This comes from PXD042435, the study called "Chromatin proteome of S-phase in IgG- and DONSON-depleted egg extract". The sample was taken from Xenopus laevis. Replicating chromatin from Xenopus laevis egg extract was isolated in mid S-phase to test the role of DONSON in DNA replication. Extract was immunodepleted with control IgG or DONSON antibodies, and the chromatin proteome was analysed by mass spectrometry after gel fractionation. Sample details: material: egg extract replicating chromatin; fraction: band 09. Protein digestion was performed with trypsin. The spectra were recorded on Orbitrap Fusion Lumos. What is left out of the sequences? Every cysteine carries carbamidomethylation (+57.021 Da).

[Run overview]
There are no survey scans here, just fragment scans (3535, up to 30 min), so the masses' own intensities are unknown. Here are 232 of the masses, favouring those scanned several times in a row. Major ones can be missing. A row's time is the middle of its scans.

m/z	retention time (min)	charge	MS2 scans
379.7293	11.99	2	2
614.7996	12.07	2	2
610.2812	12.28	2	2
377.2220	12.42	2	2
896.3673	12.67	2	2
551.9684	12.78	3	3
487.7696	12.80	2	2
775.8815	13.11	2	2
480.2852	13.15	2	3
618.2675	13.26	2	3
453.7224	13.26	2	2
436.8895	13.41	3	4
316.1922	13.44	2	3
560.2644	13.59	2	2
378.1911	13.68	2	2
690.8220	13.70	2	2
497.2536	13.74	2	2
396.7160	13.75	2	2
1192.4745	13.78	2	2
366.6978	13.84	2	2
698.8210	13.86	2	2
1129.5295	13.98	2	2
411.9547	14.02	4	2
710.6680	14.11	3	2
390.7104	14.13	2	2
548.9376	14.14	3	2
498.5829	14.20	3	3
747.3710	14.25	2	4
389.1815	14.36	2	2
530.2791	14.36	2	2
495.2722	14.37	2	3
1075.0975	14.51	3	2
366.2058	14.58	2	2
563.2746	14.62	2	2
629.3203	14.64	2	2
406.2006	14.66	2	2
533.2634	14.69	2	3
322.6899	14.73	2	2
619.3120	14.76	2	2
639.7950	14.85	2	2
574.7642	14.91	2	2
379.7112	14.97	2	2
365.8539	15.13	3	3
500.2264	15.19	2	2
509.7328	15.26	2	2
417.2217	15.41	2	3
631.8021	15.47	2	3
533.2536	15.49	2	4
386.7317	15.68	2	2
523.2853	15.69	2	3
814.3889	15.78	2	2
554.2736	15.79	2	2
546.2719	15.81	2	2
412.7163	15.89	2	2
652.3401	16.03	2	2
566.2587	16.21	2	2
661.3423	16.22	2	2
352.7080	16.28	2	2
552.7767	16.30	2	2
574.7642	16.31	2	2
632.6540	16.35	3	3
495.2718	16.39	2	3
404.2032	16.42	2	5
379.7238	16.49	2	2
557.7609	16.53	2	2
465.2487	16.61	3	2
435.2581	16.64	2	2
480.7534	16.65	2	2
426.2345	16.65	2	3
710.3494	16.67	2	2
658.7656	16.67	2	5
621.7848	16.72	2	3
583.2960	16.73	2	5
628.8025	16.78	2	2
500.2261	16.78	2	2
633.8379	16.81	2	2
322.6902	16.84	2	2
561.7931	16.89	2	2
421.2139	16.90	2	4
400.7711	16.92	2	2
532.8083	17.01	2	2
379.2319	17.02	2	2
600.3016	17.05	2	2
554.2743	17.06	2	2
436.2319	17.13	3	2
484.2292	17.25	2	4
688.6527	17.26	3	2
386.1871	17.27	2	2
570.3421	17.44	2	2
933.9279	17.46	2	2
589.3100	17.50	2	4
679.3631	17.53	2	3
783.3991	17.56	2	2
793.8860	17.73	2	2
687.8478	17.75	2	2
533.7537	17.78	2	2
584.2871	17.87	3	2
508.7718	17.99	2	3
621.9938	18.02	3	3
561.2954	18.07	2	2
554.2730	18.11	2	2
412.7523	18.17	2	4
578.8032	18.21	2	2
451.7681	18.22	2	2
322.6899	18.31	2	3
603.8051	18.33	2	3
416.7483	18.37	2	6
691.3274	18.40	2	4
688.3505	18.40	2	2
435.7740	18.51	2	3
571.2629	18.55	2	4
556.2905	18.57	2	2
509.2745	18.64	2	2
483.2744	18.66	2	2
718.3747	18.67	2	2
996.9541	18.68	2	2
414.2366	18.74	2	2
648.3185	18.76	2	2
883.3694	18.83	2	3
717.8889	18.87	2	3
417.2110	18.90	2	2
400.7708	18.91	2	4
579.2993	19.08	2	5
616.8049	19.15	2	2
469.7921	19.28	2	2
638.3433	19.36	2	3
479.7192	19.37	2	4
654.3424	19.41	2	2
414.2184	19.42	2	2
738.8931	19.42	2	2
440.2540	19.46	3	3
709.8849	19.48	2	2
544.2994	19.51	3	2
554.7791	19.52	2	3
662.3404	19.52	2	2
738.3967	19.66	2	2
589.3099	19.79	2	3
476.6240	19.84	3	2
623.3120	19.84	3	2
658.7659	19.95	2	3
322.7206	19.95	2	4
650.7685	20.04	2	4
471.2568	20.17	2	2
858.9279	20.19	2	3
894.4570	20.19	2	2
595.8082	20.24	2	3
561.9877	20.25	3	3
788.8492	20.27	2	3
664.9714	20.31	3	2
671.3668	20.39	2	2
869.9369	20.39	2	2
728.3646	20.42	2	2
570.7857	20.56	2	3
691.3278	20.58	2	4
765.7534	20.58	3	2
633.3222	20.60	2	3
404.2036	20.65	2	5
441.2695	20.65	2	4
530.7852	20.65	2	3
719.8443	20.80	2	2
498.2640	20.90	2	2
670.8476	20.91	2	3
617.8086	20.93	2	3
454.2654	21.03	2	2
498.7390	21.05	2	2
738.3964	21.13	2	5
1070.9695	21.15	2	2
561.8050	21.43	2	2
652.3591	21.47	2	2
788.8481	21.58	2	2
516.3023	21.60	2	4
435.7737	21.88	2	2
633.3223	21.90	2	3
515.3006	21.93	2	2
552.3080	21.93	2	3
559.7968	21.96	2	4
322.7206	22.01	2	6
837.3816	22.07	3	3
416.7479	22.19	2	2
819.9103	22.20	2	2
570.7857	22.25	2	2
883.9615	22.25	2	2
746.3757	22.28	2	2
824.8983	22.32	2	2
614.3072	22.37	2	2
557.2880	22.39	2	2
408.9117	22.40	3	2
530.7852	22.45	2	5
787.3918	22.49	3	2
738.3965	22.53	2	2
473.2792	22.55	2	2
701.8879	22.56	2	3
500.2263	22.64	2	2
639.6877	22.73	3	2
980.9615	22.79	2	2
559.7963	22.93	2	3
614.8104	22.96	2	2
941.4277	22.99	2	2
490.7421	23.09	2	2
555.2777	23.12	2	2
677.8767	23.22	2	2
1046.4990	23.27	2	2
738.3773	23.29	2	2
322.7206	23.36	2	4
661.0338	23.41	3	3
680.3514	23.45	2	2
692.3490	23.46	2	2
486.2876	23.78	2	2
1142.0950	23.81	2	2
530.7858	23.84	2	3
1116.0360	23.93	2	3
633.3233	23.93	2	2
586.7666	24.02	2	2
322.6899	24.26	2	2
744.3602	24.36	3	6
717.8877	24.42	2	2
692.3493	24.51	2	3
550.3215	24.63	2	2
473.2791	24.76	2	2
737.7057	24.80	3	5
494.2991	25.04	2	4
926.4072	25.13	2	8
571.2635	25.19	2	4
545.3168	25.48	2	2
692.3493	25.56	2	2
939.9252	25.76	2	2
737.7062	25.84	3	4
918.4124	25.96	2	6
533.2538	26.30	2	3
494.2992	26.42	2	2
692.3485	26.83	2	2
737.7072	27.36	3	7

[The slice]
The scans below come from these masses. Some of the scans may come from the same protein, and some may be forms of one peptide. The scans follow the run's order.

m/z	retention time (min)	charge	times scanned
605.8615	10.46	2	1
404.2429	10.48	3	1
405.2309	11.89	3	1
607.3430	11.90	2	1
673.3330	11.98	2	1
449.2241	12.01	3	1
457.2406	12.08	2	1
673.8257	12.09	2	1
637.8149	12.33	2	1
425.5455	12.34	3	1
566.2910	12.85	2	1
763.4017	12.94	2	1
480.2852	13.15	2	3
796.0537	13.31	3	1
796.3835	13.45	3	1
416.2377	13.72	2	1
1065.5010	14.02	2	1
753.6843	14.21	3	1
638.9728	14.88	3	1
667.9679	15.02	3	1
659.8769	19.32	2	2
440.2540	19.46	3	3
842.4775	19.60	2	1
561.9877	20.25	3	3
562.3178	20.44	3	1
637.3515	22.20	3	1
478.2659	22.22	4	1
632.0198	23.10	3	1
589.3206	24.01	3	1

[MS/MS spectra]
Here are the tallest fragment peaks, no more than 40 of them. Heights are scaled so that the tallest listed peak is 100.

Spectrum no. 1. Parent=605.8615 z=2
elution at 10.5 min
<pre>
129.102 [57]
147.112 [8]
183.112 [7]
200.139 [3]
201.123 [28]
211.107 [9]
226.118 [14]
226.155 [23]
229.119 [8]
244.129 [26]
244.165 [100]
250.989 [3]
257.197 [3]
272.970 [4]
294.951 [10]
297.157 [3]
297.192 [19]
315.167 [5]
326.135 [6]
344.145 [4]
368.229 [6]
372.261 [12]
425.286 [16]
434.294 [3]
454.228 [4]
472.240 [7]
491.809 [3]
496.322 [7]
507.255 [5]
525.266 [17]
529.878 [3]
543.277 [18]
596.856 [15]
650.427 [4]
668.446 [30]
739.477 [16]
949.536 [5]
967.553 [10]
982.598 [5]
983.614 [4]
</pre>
What each peak is:
y1 147.112
y2 244.165
y3 372.261
y6 668.446
y7 739.477
y8^2 434.294
y9 982.598
y9^2 491.809
b2 229.119
b3 344.145
b4 472.240
b5 543.277
b9 967.553
y1-H2O 129.102
y2-H2O 226.155
b2-H2O 211.107
b3-H2O 326.135
b4-H2O 454.228
b5-H2O 525.266
b9-H2O 949.536
a2 201.123
p-H2O^2 596.856
internal-KA 200.139
internal-DK 244.129
internal-KK 257.197
internal-KAP 297.192
internal-DKA 315.167
internal-KAPA 368.229
internal-PAKK 425.286
Shortlist:
1. EVDKAPAKKPK (0.99)

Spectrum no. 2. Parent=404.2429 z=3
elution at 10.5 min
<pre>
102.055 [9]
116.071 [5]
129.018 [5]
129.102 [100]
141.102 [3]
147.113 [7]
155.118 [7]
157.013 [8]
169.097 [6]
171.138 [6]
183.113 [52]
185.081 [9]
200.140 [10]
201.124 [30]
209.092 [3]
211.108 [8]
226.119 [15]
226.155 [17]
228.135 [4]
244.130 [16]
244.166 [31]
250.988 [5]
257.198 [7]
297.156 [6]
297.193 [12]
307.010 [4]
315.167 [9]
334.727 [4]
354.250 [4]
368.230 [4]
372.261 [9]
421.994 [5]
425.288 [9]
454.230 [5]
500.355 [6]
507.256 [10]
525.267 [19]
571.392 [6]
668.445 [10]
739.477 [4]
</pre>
Same neutral mass as scan 1, at another charge and at about the same time. The peaks in common include scan 1's y1, y2, y3, y6 and y7.
What each peak is:
y1 147.113
y2 244.166
y3 372.261
y4 500.355
y5 571.392
y6 668.445
y6^2 334.727
y7 739.477
y1-H2O 129.102
y2-H2O 226.155
y3-H2O 354.250
b2-H2O 211.108
b4-H2O 454.230
b5-H2O 525.267
a1 102.055
a2 201.124
internal-KAP 297.193
internal-DKA 315.167
internal-KAPA 368.230
internal-PAKK 425.288
Shortlist:
1. EVDKAPAKKPK (0.99)

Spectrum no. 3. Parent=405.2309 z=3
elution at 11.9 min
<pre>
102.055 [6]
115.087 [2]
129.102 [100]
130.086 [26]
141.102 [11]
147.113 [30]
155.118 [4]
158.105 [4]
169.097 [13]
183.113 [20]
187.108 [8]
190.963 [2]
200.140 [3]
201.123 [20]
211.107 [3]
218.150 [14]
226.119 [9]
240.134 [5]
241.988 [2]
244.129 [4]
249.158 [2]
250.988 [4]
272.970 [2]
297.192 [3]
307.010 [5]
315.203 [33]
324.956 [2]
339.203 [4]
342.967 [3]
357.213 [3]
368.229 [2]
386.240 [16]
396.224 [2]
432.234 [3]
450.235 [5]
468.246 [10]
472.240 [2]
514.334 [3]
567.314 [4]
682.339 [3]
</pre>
What each peak is:
y1 147.113
y2 218.150
y3 315.203
y3^2 158.105
y4 386.240
y5 514.334
b3 357.213
y1-H2O 129.102
y1-NH3 130.086
y2-H2O 200.140
y3-H2O 297.192
y4-H2O 368.229
y5-NH3^2 249.158
b2-H2O 211.107
b3-H2O 339.203
b4-H2O 468.246
b5-H2O 567.314
b6-H2O 682.339
a1 102.055
a2 201.123
internal-AP-CO 141.102
internal-AP 169.097
internal-APA 240.134
internal-DK 244.129
internal-KEVD 472.240
Shortlist:
1. EVKEVDKAPAK (0.99)

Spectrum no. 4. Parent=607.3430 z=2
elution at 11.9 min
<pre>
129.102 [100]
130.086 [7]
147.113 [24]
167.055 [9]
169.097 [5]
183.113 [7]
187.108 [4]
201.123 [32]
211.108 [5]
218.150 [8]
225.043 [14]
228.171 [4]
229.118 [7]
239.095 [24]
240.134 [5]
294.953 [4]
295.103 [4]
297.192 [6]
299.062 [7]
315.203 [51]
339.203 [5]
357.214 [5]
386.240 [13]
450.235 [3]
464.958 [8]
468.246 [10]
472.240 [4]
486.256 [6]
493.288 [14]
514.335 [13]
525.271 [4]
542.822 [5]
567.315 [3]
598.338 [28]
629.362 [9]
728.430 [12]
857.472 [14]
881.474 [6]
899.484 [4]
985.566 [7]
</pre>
The same neutral mass as scan 3, in a different charge state and at about the same time. Recurring here: that scan's b3, y1, y2, y3, y4 and y5.
What each peak is:
y1 147.113
y2 218.150
y3 315.203
y4 386.240
y5 514.335
y6 629.362
y7 728.430
y8 857.472
y9 985.566
y9^2 493.288
y10^2 542.822
b2 229.118
b3 357.214
b4 486.256
b8 899.484
y1-H2O 129.102
y1-NH3 130.086
y3-H2O 297.192
b2-H2O 211.108
b3-H2O 339.203
b4-H2O 468.246
b5-H2O 567.315
b8-H2O 881.474
a2 201.123
p-H2O^2 598.338
internal-AP 169.097
internal-VK 228.171
internal-APA 240.134
internal-KEVD 472.240
Shortlist:
1. EVKEVDKAPAK (0.99)

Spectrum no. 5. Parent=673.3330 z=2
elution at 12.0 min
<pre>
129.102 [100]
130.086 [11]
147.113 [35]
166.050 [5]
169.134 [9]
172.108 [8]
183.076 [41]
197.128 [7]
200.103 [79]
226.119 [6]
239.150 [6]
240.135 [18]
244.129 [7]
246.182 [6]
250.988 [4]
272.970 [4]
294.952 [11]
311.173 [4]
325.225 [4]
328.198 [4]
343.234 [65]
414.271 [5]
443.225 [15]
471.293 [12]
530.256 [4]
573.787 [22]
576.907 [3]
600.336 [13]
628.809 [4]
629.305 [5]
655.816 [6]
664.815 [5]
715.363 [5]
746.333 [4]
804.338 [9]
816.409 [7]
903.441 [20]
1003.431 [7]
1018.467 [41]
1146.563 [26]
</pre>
What each peak is:
y1 147.113
y2 246.182
y3 343.234
y4 414.271
y5 471.293
y6 600.336
y7 715.363
y8 816.409
y9 903.441
y10 1018.467
y11 1146.563
y11^2 573.787
b2 200.103
b3 328.198
b4 443.225
b5 530.256
b7 746.333
b10 1003.431
y1-H2O 129.102
y1-NH3 130.086
y3-H2O 325.225
y12-H2O^2 628.809
y12-NH3^2 629.305
b2-NH3 183.076
b3-NH3 311.173
a2 172.108
p-NH3^2 664.815
internal-PV-CO 169.134
internal-PV 197.128
internal-GAP 226.119
internal-KD 244.129
Shortlist:
1. AQKDSTDEGAPVK (0.99)

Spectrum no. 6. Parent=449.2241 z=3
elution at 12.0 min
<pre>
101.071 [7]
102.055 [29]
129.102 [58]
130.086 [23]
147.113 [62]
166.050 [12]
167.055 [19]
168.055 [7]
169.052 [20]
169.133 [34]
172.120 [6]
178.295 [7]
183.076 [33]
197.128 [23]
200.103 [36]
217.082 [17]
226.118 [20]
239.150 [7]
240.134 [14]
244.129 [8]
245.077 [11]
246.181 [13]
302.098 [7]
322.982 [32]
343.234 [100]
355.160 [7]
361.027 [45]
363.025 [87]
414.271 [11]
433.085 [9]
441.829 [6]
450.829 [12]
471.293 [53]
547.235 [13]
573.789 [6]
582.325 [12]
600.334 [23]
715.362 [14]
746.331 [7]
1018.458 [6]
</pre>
Same neutral mass as scan 5, in a different charge state and at about the same time. Shared peaks include scan 5's y1, y2, y3, y4, y5, y6, y7 and y11^2.
What each peak is:
y1 147.113
y2 246.181
y3 343.234
y3^2 172.120
y4 414.271
y5 471.293
y6 600.334
y7 715.362
y11^2 573.789
b2 200.103
b7 746.331
y1-H2O 129.102
y1-NH3 130.086
y6-H2O 582.325
b2-NH3 183.076
internal-PV-CO 169.133
internal-PV 197.128
internal-TD 217.082
internal-GAP 226.118
internal-KD 244.129
internal-DE 245.077
internal-DEG 302.098
internal-EGAP 355.160
imm Q 101.071
imm E 102.055
Shortlist:
1. AQKDSTDEGAPVK (0.99)

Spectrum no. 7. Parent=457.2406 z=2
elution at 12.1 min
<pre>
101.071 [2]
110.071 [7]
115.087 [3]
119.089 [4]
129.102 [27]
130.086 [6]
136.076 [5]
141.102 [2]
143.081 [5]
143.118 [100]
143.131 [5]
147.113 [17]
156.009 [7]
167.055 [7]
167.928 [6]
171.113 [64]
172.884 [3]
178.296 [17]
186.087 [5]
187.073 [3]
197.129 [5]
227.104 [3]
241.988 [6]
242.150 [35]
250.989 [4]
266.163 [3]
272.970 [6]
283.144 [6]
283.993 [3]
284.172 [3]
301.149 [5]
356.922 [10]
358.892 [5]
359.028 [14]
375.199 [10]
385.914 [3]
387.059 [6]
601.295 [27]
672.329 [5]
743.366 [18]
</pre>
What each peak is:
y1 147.113
y4 375.199
y6 601.295
y6^2 301.149
y7 672.329
y8 743.366
b2 171.113
b3 242.150
y1-H2O 129.102
y1-NH3 130.086
a2 143.118
internal-AA-CO 115.087
internal-AA 143.081
internal-EG 187.073
internal-PE 227.104
Shortlist:
1. AVAAPEGGNK (0.98)

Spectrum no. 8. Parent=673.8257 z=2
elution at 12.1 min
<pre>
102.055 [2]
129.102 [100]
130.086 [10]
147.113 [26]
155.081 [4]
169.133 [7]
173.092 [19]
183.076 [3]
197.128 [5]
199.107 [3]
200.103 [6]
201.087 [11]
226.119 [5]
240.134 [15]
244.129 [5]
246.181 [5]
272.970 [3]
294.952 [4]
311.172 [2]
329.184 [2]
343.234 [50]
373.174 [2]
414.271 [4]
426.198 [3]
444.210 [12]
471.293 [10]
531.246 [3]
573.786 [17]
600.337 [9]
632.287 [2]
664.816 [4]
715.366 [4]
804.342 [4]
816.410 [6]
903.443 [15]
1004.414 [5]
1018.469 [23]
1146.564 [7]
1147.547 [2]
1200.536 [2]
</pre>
Against scan 5, the neutral mass is about 0.99 Da heavier. The peaks in common include that scan's y5, y6, y7, y8, y9, y10, y11 and y11^2. Shifted by that mass: scan 5's b2 to 201.087, b3 to 329.184, b4 to 444.210, b5 to 531.246, b10 to 1004.414.
What each peak is:
y1 147.113
y2 246.181
y3 343.234
y4 414.271
y5 471.293
y6 600.337
y7 715.366
y8 816.410
y9 903.443
y10 1018.469
y11 1146.564
y11^2 573.786
b2 201.087
b3 329.184
b4 444.210
b5 531.246
b6 632.287
b10 1004.414
b12 1200.536
y1-H2O 129.102
y1-NH3 130.086
b2-H2O 183.076
b3-H2O 311.172
b4-H2O 426.198
a2 173.092
p-H2O^2 664.816
internal-PV-CO 169.133
internal-PV 197.128
internal-GAP 226.119
internal-KD 244.129
internal-Q[Deamidated]KD 373.174
imm E 102.055
Shortlist:
1. AQ[Deamidated]KDSTDEGAPVK (0.98)

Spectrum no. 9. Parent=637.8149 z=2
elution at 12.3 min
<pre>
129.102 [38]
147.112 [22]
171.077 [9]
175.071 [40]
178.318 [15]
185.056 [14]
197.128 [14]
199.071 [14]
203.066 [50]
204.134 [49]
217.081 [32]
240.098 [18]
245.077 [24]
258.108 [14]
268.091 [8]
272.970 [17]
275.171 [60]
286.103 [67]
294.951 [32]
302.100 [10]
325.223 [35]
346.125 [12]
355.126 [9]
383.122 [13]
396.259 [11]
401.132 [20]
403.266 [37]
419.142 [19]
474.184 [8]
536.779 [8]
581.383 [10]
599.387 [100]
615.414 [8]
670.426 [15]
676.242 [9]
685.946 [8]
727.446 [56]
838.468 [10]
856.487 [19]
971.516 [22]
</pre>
What each peak is:
y1 147.112
y2 204.134
y3 275.171
y4 403.266
y6 599.387
y7 670.426
y8 727.446
y9 856.487
y10 971.516
y11^2 536.779
b2 203.066
b4 419.142
b7 676.242
y1-H2O 129.102
b2-H2O 185.056
b3-H2O 286.103
b4-H2O 401.132
a2 175.071
internal-PV 197.128
internal-TD-H2O 199.071
internal-TD 217.081
internal-EGA-H2O 240.098
internal-DE 245.077
internal-EGA 258.108
internal-DEG 302.100
internal-PVK 325.223
internal-TDE 346.125
internal-APVK 396.259
Shortlist:
1. DSTDEGAPVKAGK (0.99)

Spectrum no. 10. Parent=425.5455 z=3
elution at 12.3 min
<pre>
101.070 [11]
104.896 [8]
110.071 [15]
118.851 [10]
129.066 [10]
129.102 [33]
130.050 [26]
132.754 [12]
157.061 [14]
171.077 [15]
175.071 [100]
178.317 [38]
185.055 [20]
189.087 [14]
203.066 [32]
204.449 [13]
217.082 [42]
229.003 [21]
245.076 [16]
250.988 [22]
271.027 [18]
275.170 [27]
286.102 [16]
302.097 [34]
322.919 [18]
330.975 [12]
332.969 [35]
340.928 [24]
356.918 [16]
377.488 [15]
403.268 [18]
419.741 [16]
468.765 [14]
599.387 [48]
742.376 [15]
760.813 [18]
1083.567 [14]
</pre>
The same neutral mass as scan 9, at another charge and at about the same time. Shared peaks include that scan's b2, y3, y4 and y6.
What each peak is:
y3 275.170
y4 403.268
y6 599.387
b2 203.066
y1-H2O 129.102
y9-H2O^2 419.741
b2-H2O 185.055
b3-H2O 286.102
a2 175.071
internal-DEG 302.097
Shortlist:
1. DSTDEGAPVKAGK (0.90)

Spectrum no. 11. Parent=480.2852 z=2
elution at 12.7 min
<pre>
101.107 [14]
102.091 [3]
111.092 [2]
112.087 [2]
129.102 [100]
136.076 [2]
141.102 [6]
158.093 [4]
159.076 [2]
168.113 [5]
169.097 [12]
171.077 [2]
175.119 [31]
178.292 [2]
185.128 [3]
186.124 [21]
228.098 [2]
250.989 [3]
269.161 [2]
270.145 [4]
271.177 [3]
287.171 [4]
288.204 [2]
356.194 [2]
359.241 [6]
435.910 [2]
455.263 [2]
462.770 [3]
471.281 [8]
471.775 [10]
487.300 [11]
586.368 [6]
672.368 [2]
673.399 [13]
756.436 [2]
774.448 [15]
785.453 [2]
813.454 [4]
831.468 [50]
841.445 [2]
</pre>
What each peak is:
y1 175.119
y2 288.204
y3 359.241
y4 487.300
y5 586.368
y6 673.399
y7 774.448
y8 831.468
b2 186.124
b3 287.171
b7 672.368
b8 785.453
y1-NH3 158.093
y2-NH3 271.177
y7-H2O 756.436
y8-H2O 813.454
b2-H2O 168.113
b2-NH3 169.097
b3-H2O 269.161
b3-NH3 270.145
b4-H2O 356.194
b5-H2O 455.263
a1 101.107
p-H2O^2 471.281
p-NH3^2 471.775
internal-GT 159.076
internal-AI 185.128
imm R-NH3 112.087
Shortlist:
1. KGTSVQAIR (0.99)

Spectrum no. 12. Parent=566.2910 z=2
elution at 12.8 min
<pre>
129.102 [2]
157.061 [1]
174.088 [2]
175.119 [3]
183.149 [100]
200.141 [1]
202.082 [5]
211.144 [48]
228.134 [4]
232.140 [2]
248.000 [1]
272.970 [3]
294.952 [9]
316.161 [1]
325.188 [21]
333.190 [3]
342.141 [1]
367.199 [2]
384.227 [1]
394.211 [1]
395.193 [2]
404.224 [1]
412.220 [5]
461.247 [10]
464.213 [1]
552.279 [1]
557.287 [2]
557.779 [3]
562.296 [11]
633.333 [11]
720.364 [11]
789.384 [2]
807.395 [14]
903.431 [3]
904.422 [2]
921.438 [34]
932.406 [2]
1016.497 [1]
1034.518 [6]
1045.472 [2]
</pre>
What each peak is:
y1 175.119
y2 232.140
y3 333.190
y4 404.224
y5 461.247
y6 562.296
y7 633.333
y8 720.364
y9 807.395
y10 921.438
y11 1034.518
b2 211.144
b3 325.188
b4 412.220
y3-NH3 316.161
y9-H2O 789.384
y10-H2O 903.431
b4-H2O 394.211
b4-NH3 395.193
b6-H2O 552.279
a2 183.149
a4 384.227
p-H2O^2 557.287
p-NH3^2 557.779
internal-NS-CO 174.088
internal-LN-CO 200.141
internal-NS 202.082
internal-LN 228.134
Shortlist:
1. PLNSSATGATGR (0.99)

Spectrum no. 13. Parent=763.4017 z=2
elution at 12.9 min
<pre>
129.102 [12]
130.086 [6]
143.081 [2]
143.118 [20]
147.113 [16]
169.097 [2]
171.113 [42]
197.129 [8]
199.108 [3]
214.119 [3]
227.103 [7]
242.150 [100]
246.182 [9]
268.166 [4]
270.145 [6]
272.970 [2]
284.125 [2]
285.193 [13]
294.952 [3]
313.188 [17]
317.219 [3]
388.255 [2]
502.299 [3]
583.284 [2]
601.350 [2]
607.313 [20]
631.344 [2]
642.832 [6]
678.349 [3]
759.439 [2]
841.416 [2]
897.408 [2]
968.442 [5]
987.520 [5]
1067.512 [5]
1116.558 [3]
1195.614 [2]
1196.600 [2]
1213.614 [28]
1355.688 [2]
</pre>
Compared with scan 7, the neutral mass is about 612.32 Da heavier. The peaks in common include that scan's b2, b3 and y1. Moved by the same mass, divided by the ion's charge: scan 7's y4 to 987.520 (y10 here), y6 to 1213.614 (y12 here), y6^2 to 607.313 (y12^2 here), y8 to 1355.688 (y14 here).
What each peak is:
y1 147.113
y2 246.182
y3 317.219
y4 388.255
y5 502.299
y6 631.344
y7 759.439
y10 987.520
y11 1116.558
y12 1213.614
y12^2 607.313
y13^2 642.832
y14 1355.688
y14^2 678.349
b2 171.113
b3 242.150
b4 313.188
y1-H2O 129.102
y1-NH3 130.086
y12-H2O 1195.614
y12-NH3 1196.600
a2 143.118
a4 285.193
internal-AA 143.081
internal-AP 169.097
internal-PE-CO 199.108
internal-PE 227.103
internal-PEG 284.125
internal-PEGGNK 583.284
Shortlist:
1. AVAAPEGGNKENAAVK (0.99)

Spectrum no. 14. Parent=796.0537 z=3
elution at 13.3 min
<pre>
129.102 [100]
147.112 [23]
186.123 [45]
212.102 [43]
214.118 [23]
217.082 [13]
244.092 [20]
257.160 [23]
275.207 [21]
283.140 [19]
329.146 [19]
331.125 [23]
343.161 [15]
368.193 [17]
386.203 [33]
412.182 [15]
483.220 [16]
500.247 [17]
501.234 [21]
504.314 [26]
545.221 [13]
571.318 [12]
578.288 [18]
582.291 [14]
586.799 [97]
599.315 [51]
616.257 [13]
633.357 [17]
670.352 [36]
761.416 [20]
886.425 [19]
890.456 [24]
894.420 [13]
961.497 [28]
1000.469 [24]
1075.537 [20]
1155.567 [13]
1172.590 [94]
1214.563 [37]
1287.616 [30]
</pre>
What each peak is:
y1 147.112
y2 275.207
y4 504.314
y5 633.357
y6 761.416
y7 890.456
y8 961.497
y9 1075.537
y10 1172.590
y10^2 586.799
y11 1287.616
y16^2 894.420
b3 257.160
b4 386.203
b5 500.247
b6 599.315
b7 670.352
b9 886.425
b10 1000.469
b12 1214.563
y1-H2O 129.102
y10-NH3 1155.567
y10-NH3^2 578.288
b4-H2O 368.193
b5-NH3 483.220
b6-NH3 582.291
a6 571.318
internal-GK 186.123
internal-PN 212.102
internal-NV 214.118
internal-SE 217.082
internal-EN 244.092
internal-PNA 283.140
internal-NVD 329.146
internal-SEN 331.125
internal-ENV 343.161
internal-PNAE 412.182
Shortlist:
1. AGKENVASENVDPNAEQETQKK (0.99)

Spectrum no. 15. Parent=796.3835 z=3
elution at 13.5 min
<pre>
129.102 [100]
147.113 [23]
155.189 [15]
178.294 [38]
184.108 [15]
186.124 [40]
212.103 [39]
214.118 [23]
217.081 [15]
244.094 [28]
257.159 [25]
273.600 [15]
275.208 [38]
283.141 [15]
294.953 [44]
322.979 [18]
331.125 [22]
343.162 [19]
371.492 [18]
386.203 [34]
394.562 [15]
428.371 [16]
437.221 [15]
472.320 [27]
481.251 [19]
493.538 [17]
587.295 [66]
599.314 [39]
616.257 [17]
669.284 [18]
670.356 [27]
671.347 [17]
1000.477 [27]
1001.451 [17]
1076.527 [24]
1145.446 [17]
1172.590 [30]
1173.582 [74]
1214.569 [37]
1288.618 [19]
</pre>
Relative to scan 14, the neutral mass is about 0.99 Da heavier. Recurring here: that scan's b3, b4, b6, b7, b10, b12, y1 and y2. Shifted by that mass, divided by the ion's charge: scan 14's y9 to 1076.527, y10 to 1173.582, y10^2 to 587.295, y11 to 1288.618.
What each peak is:
y1 147.113
y2 275.208
y8^2 481.251
y9 1076.527
y10 1173.582
y10^2 587.295
y11 1288.618
b3 257.159
b4 386.203
b6 599.314
b7 670.356
b10 1000.477
b12 1214.569
y1-H2O 129.102
y7-NH3^2 437.221
internal-GK 186.124
internal-NV 214.118
internal-SE 217.081
internal-EN 244.094
internal-SEN 331.125
internal-ENV 343.162
Shortlist:
1. AGKENVASENVDPN[Deamidated]AEQETQKK (0.50)
2. AGKENVASENVDPNAEQETQ[Deamidated]KK (0.30)
3. AGKENVASENVDPNAEQ[Deamidated]ETQKK (0.15)

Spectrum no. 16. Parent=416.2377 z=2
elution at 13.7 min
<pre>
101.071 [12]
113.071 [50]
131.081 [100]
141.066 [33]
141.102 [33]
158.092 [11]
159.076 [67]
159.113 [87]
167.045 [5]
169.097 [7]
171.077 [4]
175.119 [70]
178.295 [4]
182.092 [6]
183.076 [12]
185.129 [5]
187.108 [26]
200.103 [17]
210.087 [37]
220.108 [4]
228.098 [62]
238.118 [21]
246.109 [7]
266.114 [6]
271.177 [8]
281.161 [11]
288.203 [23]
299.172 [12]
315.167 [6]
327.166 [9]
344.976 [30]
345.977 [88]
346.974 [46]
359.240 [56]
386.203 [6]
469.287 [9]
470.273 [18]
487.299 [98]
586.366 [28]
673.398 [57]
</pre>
Relative to scan 11, the neutral mass is about 128.09 Da lighter. The peaks in common include that scan's y1, y2, y3, y4, y5 and y6. Shifted by that mass: that scan's b3 to 159.076 (b2 here).
What each peak is:
y1 175.119
y2 288.203
y3 359.240
y4 487.299
y5 586.366
y6 673.398
b2 159.076
b3 246.109
y1-NH3 158.092
y2-NH3 271.177
y4-H2O 469.287
y4-NH3 470.273
b2-H2O 141.066
b3-H2O 228.098
b4-H2O 327.166
a2 131.081
internal-SV-CO 159.113
internal-SV-H2O 169.097
internal-AI 185.129
internal-SV 187.108
internal-QA 200.103
internal-VQA 299.172
internal-SVQ 315.167
internal-SVQA 386.203
imm Q 101.071
Shortlist:
1. GTSVQAIR (0.95)

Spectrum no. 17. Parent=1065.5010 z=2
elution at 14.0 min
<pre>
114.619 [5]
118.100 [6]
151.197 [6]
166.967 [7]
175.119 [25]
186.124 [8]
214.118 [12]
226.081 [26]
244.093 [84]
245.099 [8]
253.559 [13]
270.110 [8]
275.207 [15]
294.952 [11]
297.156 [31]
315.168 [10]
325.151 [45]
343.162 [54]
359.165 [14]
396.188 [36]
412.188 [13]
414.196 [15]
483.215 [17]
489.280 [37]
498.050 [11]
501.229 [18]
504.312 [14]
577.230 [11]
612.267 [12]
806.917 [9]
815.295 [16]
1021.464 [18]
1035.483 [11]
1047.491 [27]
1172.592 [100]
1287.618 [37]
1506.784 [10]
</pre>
Compared with scan 14, the neutral mass is about 256.15 Da lighter. Recurring here: that scan's y2, y4, y10 and y11. Moved by the same mass: that scan's b5 to 244.093 (b2 here), b6 to 343.162 (b3 here), b7 to 414.196 (b4 here).
What each peak is:
y2 275.207
y4 504.312
y10 1172.592
y11 1287.618
b2 244.093
b3 343.162
b4 414.196
b5 501.229
b2-H2O 226.081
b3-H2O 325.151
b4-H2O 396.188
b5-H2O 483.215
b6-H2O 612.267
a3 315.168
internal-NV-CO 186.124
internal-NV 214.118
Shortlist:
1. ENVASENVDPNAEQETQKK (0.90)

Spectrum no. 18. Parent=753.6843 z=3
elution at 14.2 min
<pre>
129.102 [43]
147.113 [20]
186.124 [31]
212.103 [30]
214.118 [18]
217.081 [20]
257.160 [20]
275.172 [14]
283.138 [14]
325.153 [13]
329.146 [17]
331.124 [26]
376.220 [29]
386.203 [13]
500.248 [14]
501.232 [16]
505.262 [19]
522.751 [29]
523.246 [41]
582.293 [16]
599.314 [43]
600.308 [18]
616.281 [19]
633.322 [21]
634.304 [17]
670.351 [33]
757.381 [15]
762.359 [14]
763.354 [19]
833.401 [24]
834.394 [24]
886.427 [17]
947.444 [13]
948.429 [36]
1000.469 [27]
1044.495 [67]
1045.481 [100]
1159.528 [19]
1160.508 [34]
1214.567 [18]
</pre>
Against scan 14, this peptide measures about 127.11 Da lighter. The peaks in common include scan 14's b4, b5, b6, b7, b9, b10, b12 and y1. Moved by the same mass, divided by the ion's charge: scan 14's y9 to 948.429 (y8 here), y10 to 1045.481 (y9 here), y10^2 to 523.246 (y9^2 here), y11 to 1160.508 (y10 here).
What each peak is:
y1 147.113
y2 275.172
y3 376.220
y4 505.262
y5 633.322
y6 762.359
y7 833.401
y8 948.429
y9 1045.481
y9^2 523.246
y10 1160.508
b3 257.160
b4 386.203
b5 500.248
b6 599.314
b7 670.351
b8 757.381
b9 886.427
b10 1000.469
b12 1214.567
y1-H2O 129.102
b6-NH3 582.293
internal-GK 186.124
internal-NV 214.118
internal-SE 217.081
internal-NVD 329.146
internal-SEN 331.124
Shortlist:
1. AGKENVASENVDPN[Deamidated]AEQETQK (0.75)
2. AGKENVASENVDPNAEQ[Deamidated]ETQK (0.15)

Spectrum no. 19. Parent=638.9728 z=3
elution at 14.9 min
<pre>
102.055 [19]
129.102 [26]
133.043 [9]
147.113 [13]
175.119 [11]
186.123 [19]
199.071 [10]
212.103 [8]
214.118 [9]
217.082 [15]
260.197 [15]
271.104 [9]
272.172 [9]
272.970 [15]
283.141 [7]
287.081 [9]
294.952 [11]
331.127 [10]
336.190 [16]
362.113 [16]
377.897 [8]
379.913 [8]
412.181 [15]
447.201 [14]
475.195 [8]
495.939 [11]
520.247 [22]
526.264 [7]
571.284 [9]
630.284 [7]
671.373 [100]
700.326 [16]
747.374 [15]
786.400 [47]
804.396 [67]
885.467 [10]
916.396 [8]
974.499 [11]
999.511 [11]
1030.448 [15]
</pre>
What each peak is:
y1 147.113
y2 260.197
y6 671.373
y6^2 336.190
y7 786.400
y8 885.467
y9 999.511
b6 571.284
b7 700.326
b9 916.396
b10 1030.448
y1-H2O 129.102
internal-PNA 283.141
internal-SEN 331.127
internal-PNAE 412.181
imm E 102.055
Shortlist:
1. AGKENAESENVDPNAELK (0.90)
Probable second peptide in the scan: GSCGIGGGIGGGSSR, 2+, precursor 639.80. Ions: y1 175.119, b4 362.113, b5 475.195, y6 520.247, y9 747.374, y10 804.396, y12 974.499

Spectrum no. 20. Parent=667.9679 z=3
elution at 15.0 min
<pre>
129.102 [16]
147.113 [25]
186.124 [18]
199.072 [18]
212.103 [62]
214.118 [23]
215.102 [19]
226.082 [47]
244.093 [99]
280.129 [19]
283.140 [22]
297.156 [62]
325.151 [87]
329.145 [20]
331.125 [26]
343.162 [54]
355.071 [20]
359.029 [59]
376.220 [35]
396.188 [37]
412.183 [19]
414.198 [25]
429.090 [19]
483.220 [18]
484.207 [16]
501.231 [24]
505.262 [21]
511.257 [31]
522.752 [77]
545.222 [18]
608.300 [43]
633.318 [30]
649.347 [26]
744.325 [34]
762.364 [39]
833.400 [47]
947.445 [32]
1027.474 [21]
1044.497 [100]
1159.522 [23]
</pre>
Against scan 17, this peptide measures about 128.11 Da lighter. Shared peaks include that scan's b2, b3, b4 and b5. Moved by the same mass: that scan's y10 to 1044.497 (y9 here), y11 to 1159.522 (y10 here).
What each peak is:
y1 147.113
y3 376.220
y4 505.262
y5 633.318
y6 762.364
y7 833.400
y8 947.445
y9 1044.497
y9^2 522.752
y10 1159.522
b2 244.093
b3 343.162
b4 414.198
b5 501.231
y1-H2O 129.102
y9-NH3 1027.474
b2-H2O 226.082
b3-H2O 325.151
b4-H2O 396.188
b5-H2O 483.220
b5-NH3 484.207
internal-NV-CO 186.124
internal-PN 212.103
internal-NV 214.118
internal-VD 215.102
internal-PNA 283.140
internal-NVD 329.145
internal-SEN 331.125
internal-PNAE 412.183
Shortlist:
1. ENVASENVDPNAEQETQK (0.99)

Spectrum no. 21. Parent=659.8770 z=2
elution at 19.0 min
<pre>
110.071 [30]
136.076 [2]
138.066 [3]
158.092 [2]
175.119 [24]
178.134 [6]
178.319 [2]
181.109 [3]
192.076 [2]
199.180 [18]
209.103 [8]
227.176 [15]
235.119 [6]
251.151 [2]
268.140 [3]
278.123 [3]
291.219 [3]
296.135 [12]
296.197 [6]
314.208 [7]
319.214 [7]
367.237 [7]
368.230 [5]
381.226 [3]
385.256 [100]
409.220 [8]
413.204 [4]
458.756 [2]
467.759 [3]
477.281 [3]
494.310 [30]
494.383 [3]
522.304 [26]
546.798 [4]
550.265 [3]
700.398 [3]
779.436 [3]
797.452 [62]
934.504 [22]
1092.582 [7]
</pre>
What each peak is:
y1 175.119
y3 385.256
y6 700.398
y7 797.452
y10 1092.582
y10^2 546.798
b2 227.176
b3 314.208
b5 522.304
b9 934.504
b9^2 467.759
y1-NH3 158.092
y3-NH3 368.230
y7-H2O 779.436
b3-H2O 296.197
b4-H2O 367.237
a2 199.180
a5 494.310
internal-AH-CO 181.109
internal-AH 209.103
internal-HP 235.119
internal-SAH-H2O 278.123
internal-SAH 296.135
internal-LSAH 409.220
internal-PTVD 413.204
imm H 110.071
Shortlist:
1. ILSAHPTVDPLR (0.99)

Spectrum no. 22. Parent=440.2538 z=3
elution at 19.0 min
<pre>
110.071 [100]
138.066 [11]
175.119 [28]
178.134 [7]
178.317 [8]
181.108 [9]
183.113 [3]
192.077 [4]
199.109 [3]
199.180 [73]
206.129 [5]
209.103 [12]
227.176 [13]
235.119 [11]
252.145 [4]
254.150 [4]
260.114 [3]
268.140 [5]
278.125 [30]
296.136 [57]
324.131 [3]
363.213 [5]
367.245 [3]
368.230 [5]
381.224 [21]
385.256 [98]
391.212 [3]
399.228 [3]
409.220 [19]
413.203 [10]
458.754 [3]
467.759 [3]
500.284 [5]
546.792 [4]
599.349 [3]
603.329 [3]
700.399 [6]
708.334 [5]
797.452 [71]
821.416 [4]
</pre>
The same neutral mass as scan 21, at another charge and at about the same time. Shared peaks include scan 21's b2, b9^2, y1, y3, y6, y7 and y10^2.
What each peak is:
y1 175.119
y3 385.256
y4 500.284
y5 599.349
y6 700.399
y7 797.452
y7^2 399.228
y10^2 546.792
y11^2 603.329
b2 227.176
b9^2 467.759
y3-H2O 367.245
y3-NH3 368.230
b9-H2O^2 458.754
a2 199.180
internal-AH-CO 181.108
internal-PT 199.109
internal-AH 209.103
internal-HP 235.119
internal-SAH-H2O 278.125
internal-SAH 296.136
internal-LSAH 409.220
internal-PTVD 413.203
imm H 110.071
Shortlist:
1. ILSAHPTVDPLR (0.99)

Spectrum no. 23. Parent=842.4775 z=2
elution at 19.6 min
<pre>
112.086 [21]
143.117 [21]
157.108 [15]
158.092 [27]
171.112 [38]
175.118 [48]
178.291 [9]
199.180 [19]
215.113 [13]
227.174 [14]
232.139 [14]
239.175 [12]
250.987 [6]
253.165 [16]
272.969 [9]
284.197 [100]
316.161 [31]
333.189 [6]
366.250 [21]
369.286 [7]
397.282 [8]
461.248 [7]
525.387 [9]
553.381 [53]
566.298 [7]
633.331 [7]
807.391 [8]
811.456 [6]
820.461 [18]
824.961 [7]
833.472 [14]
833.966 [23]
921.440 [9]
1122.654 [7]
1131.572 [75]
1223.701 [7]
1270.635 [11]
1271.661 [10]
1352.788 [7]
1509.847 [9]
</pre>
Relative to scan 12, this peptide measures about 552.37 Da heavier. Recurring here: scan 12's y1, y2, y3, y5, y7, y9 and y10.
What each peak is:
y1 175.118
y2 232.139
y3 333.189
y5 461.248
y7 633.331
y9 807.391
y10 921.440
y12 1131.572
y12^2 566.298
b2 171.112
b3 284.197
b4 397.282
b5 553.381
b11 1122.654
b12 1223.701
b16 1509.847
y1-H2O 157.108
y1-NH3 158.092
y2-NH3 215.113
y3-NH3 316.161
y13-NH3 1270.635
a2 143.117
a4 369.286
a5 525.387
p-H2O^2 833.472
p-NH3^2 833.966
internal-IL-CO 199.180
internal-IL 227.174
imm R-NH3 112.086
Shortlist:
1. GILIRPLNSSATGATGR (0.99)

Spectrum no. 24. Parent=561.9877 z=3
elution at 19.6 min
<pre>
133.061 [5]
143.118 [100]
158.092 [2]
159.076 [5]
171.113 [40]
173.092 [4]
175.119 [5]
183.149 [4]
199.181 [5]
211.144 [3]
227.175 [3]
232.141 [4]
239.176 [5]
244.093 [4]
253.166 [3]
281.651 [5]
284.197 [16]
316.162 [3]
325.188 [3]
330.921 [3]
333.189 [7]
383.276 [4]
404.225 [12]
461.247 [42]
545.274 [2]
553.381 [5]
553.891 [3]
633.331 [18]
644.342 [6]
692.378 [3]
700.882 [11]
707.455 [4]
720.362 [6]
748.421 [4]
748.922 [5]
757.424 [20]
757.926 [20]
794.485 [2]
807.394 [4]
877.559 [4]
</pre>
Same neutral mass as scan 23, at another charge and at about the same time. Recurring here: scan 23's b3, b5, y1, y2, y3, y5, y7 and y9.
What each peak is:
y1 175.119
y2 232.141
y3 333.189
y4 404.225
y5 461.247
y6^2 281.651
y7 633.331
y8 720.362
y9 807.394
y13^2 644.342
y14^2 700.882
y15^2 757.424
b2 171.113
b3 284.197
b5 553.381
b8 877.559
y1-NH3 158.092
y3-NH3 316.162
y15-H2O^2 748.421
a2 143.118
internal-SA 159.076
internal-AT 173.092
internal-PL-CO 183.149
internal-IL-CO 199.181
internal-PL 211.144
internal-IL 227.175
internal-PLN 325.188
internal-LIR 383.276
y15-H2O^2 iso1 748.922
y15^2 iso1 757.926
Shortlist:
1. GILIRPLNSSATGATGR (0.99)

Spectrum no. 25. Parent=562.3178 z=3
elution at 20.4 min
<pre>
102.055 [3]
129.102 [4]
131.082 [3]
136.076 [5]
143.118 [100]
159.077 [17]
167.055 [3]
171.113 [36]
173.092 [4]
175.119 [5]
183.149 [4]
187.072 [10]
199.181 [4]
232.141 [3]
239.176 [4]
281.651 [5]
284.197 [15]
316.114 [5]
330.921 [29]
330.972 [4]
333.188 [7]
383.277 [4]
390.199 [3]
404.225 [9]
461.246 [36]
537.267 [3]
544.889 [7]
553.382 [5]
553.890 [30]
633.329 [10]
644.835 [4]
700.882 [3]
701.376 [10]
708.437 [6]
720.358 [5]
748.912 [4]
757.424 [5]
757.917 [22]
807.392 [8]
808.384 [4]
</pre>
Relative to scan 24, this peptide measures about 0.99 Da heavier. The peaks in common include that scan's y2, y3, y4, y5, y6^2, y7, y8 and y9. Shifted by that mass, divided by the ion's charge: scan 24's y13^2 to 644.835, y14^2 to 701.376, y15^2 to 757.917.
What each peak is:
y1 175.119
y2 232.141
y3 333.188
y4 404.225
y5 461.246
y6^2 281.651
y7 633.329
y8 720.358
y9 807.392
y13^2 644.835
y14^2 701.376
y15^2 757.917
b2 171.113
b3 284.197
b5 553.382
y15-H2O^2 748.912
a2 143.118
internal-SA-CO 131.082
internal-SA 159.077
internal-AT 173.092
internal-LIR 383.277
Shortlist:
1. GILIRPLN[Deamidated]SSATGATGR (0.90)

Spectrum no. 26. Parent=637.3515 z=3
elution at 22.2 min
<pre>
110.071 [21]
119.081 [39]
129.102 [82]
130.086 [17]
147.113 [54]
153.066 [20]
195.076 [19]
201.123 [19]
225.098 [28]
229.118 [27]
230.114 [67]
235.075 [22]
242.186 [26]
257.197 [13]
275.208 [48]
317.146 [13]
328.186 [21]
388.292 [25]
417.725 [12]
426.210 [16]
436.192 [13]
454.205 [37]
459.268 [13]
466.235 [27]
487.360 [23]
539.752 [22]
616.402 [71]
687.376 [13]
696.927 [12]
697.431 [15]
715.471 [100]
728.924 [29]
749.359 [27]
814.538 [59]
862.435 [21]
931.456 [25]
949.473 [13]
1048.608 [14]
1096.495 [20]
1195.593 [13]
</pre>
What each peak is:
y1 147.113
y2 275.208
y3 388.292
y4 487.360
y5 616.402
y6 715.471
y7 814.538
y9 1048.608
y13^2 728.924
b2 230.114
b3 317.146
b4 454.205
b7 749.359
b8 862.435
b9 949.473
y1-H2O 129.102
y1-NH3 130.086
y2-H2O 257.197
y13-CH4SO^2 696.927
b4-H2O 436.192
b9-H2O 931.456
b9-H2O^2 466.235
b10-H2O^2 539.752
a4 426.210
internal-LS 201.123
internal-SH 225.098
internal-VE 229.118
internal-SM[Oxidation] 235.075
internal-LK 242.186
internal-VVE 328.186
imm H 110.071
y13-CH4SO^2 iso1 697.431
Shortlist:
1. TQSHPPTLSM[Oxidation]VVEVLKK (0.99)

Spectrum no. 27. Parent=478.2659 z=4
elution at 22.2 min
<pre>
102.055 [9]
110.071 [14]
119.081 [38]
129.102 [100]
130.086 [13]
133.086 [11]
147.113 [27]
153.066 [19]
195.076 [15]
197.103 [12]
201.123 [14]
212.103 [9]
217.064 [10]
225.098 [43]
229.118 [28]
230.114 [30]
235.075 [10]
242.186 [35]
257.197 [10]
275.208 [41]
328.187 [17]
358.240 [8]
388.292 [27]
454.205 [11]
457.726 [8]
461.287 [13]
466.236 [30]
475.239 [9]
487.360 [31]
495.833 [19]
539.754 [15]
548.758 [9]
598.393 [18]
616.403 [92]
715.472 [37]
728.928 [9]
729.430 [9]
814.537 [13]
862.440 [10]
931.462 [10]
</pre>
The same neutral mass as scan 26, at another charge and at about the same time. Shared peaks include that scan's y1, y2, y3, y4, y5, y6, y7 and y13^2.
What each peak is:
y1 147.113
y2 275.208
y3 388.292
y4 487.360
y5 616.403
y6 715.472
y6^2 358.240
y7 814.537
y13^2 728.928
b2 230.114
b4 454.205
b8 862.440
b9^2 475.239
b10^2 548.758
y1-H2O 129.102
y1-NH3 130.086
y2-H2O 257.197
y5-H2O 598.393
b2-H2O 212.103
b9-H2O 931.462
b9-H2O^2 466.236
b10-H2O^2 539.754
internal-SH-CO 197.103
internal-LS 201.123
internal-SM[Oxidation]-H2O 217.064
internal-SH 225.098
internal-VE 229.118
internal-SM[Oxidation] 235.075
internal-LK 242.186
internal-VVE 328.187
imm E 102.055
imm H 110.071
y13^2 iso1 729.430
Shortlist:
1. TQSHPPTLSM[Oxidation]VVEVLKK (0.99)

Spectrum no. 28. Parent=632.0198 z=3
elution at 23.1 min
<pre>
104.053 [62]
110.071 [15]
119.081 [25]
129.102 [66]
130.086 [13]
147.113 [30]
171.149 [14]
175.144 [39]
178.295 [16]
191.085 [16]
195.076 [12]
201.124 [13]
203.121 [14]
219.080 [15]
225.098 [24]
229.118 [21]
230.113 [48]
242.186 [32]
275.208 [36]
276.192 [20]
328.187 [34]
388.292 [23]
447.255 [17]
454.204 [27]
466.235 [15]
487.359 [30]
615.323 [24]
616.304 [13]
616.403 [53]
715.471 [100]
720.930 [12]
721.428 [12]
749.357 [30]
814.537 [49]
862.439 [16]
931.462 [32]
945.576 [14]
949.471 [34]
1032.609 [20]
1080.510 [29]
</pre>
Against scan 26, the neutral mass is about 16.00 Da lighter. Recurring here: scan 26's b9, y1, y2, y3, y4, y5, y6 and y7. Shifted by that mass, divided by the ion's charge: that scan's y9 to 1032.609, y13^2 to 720.930.
What each peak is:
y1 147.113
y2 275.208
y3 388.292
y4 487.359
y5 616.403
y6 715.471
y7 814.537
y8 945.576
y9 1032.609
y13^2 720.930
b2 230.113
b4 454.204
b7 749.357
b8 862.439
b9 949.471
b10 1080.510
y1-H2O 129.102
y1-NH3 130.086
b9-H2O 931.462
b9-H2O^2 466.235
internal-SM-CO 191.085
internal-LS 201.124
internal-SM 219.080
internal-SH 225.098
internal-VE 229.118
internal-LK 242.186
internal-VVE 328.187
imm M 104.053
imm H 110.071
y13^2 iso1 721.428
Shortlist:
1. TQSHPPTLSMVVEVLKK (0.99)

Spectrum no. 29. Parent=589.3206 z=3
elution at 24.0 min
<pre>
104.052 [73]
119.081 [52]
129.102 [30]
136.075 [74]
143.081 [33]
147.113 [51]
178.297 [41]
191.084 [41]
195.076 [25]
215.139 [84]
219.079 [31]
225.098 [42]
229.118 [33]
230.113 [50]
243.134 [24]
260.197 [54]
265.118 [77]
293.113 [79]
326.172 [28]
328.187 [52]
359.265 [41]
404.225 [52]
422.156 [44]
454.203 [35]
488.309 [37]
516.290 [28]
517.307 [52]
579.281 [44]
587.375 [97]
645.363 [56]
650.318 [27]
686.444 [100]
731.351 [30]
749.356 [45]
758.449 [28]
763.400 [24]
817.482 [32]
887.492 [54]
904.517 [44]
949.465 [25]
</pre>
Relative to scan 28, this peptide measures about 128.10 Da lighter. The peaks in common include scan 28's b2, b4, b7, b9 and y1. Moved by the same mass: that scan's y3 to 260.197 (y2 here), y4 to 359.265 (y3 here), y5 to 488.309 (y4 here), y6 to 587.375 (y5 here), y7 to 686.444 (y6 here).
What each peak is:
y1 147.113
y2 260.197
y3 359.265
y4 488.309
y5 587.375
y6 686.444
y7 817.482
y8 904.517
b2 230.113
b4 454.203
b7 749.356
b9 949.465
y1-H2O 129.102
y8-NH3 887.492
b7-H2O 731.351
internal-SM-CO 191.084
internal-TL 215.139
internal-SM 219.079
internal-SH 225.098
internal-VE 229.118
internal-VVE 328.187
imm M 104.052
Shortlist:
1. TQSHPPTLSMVVEVLK (0.99)
Probable second peptide in the scan: YEELQITAGR, 2+, precursor 590.30. Ions: b2 293.113, y4 404.225, b3 422.156, y5 517.307, y6 645.363, y7 758.449

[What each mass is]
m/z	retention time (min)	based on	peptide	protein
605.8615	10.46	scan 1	EVDKAPAKKPK	b4
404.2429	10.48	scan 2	EVDKAPAKKPK	b4
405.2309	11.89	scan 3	EVKEVDKAPAK	a variant or close relative of b4
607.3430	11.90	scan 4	EVKEVDKAPAK	a variant or close relative of b4
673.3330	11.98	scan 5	AQKDSTDEGAPVK	b4
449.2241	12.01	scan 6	AQKDSTDEGAPVK	b4
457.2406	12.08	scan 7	AVAAPEGGNK	b4
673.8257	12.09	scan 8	AQ[Deamidated]KDSTDEGAPVK	b4
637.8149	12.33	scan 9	DSTDEGAPVKAGK	b4
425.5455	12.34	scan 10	DSTDEGAPVKAGK	b4
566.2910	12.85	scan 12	PLNSSATGATGR	b4
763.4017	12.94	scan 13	AVAAPEGGNKENAAVK	b4
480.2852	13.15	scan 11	KGTSVQAIR	b4
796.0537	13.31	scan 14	AGKENVASENVDPNAEQETQKK	b4
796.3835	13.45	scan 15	AGKENVASENVDPN[Deamidated]AEQETQKK (site uncertain)	b4
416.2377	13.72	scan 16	GTSVQAIR	b4
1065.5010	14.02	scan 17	ENVASENVDPNAEQETQKK	b4
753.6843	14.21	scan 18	AGKENVASENVDPN[Deamidated]AEQETQK (site uncertain)	b4
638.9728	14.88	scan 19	AGKENAESENVDPNAELK	a variant or close relative of b4
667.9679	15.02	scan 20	ENVASENVDPNAEQETQK	b4
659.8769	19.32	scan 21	ILSAHPTVDPLR	b4
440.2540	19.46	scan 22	ILSAHPTVDPLR	b4
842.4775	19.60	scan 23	GILIRPLNSSATGATGR	b4
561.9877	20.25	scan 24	GILIRPLNSSATGATGR	b4
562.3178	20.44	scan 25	GILIRPLN[Deamidated]SSATGATGR	b4
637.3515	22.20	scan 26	TQSHPPTLSM[Oxidation]VVEVLKK	b4
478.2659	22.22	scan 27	TQSHPPTLSM[Oxidation]VVEVLKK	b4
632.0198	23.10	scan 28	TQSHPPTLSMVVEVLKK	b4
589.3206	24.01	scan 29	TQSHPPTLSMVVEVLK	b4

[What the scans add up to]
- Scans 1, 2, 3, 4, 5, 6, 7, 8, 9, 10, 11, 12, 13, 14, 15, 16, 17, 18, 19, 20, 21, 22, 23, 24, 25, 26, 27, 28 and 29: 18 peptides of Protein B4 (b4, P15308) or of its close relatives.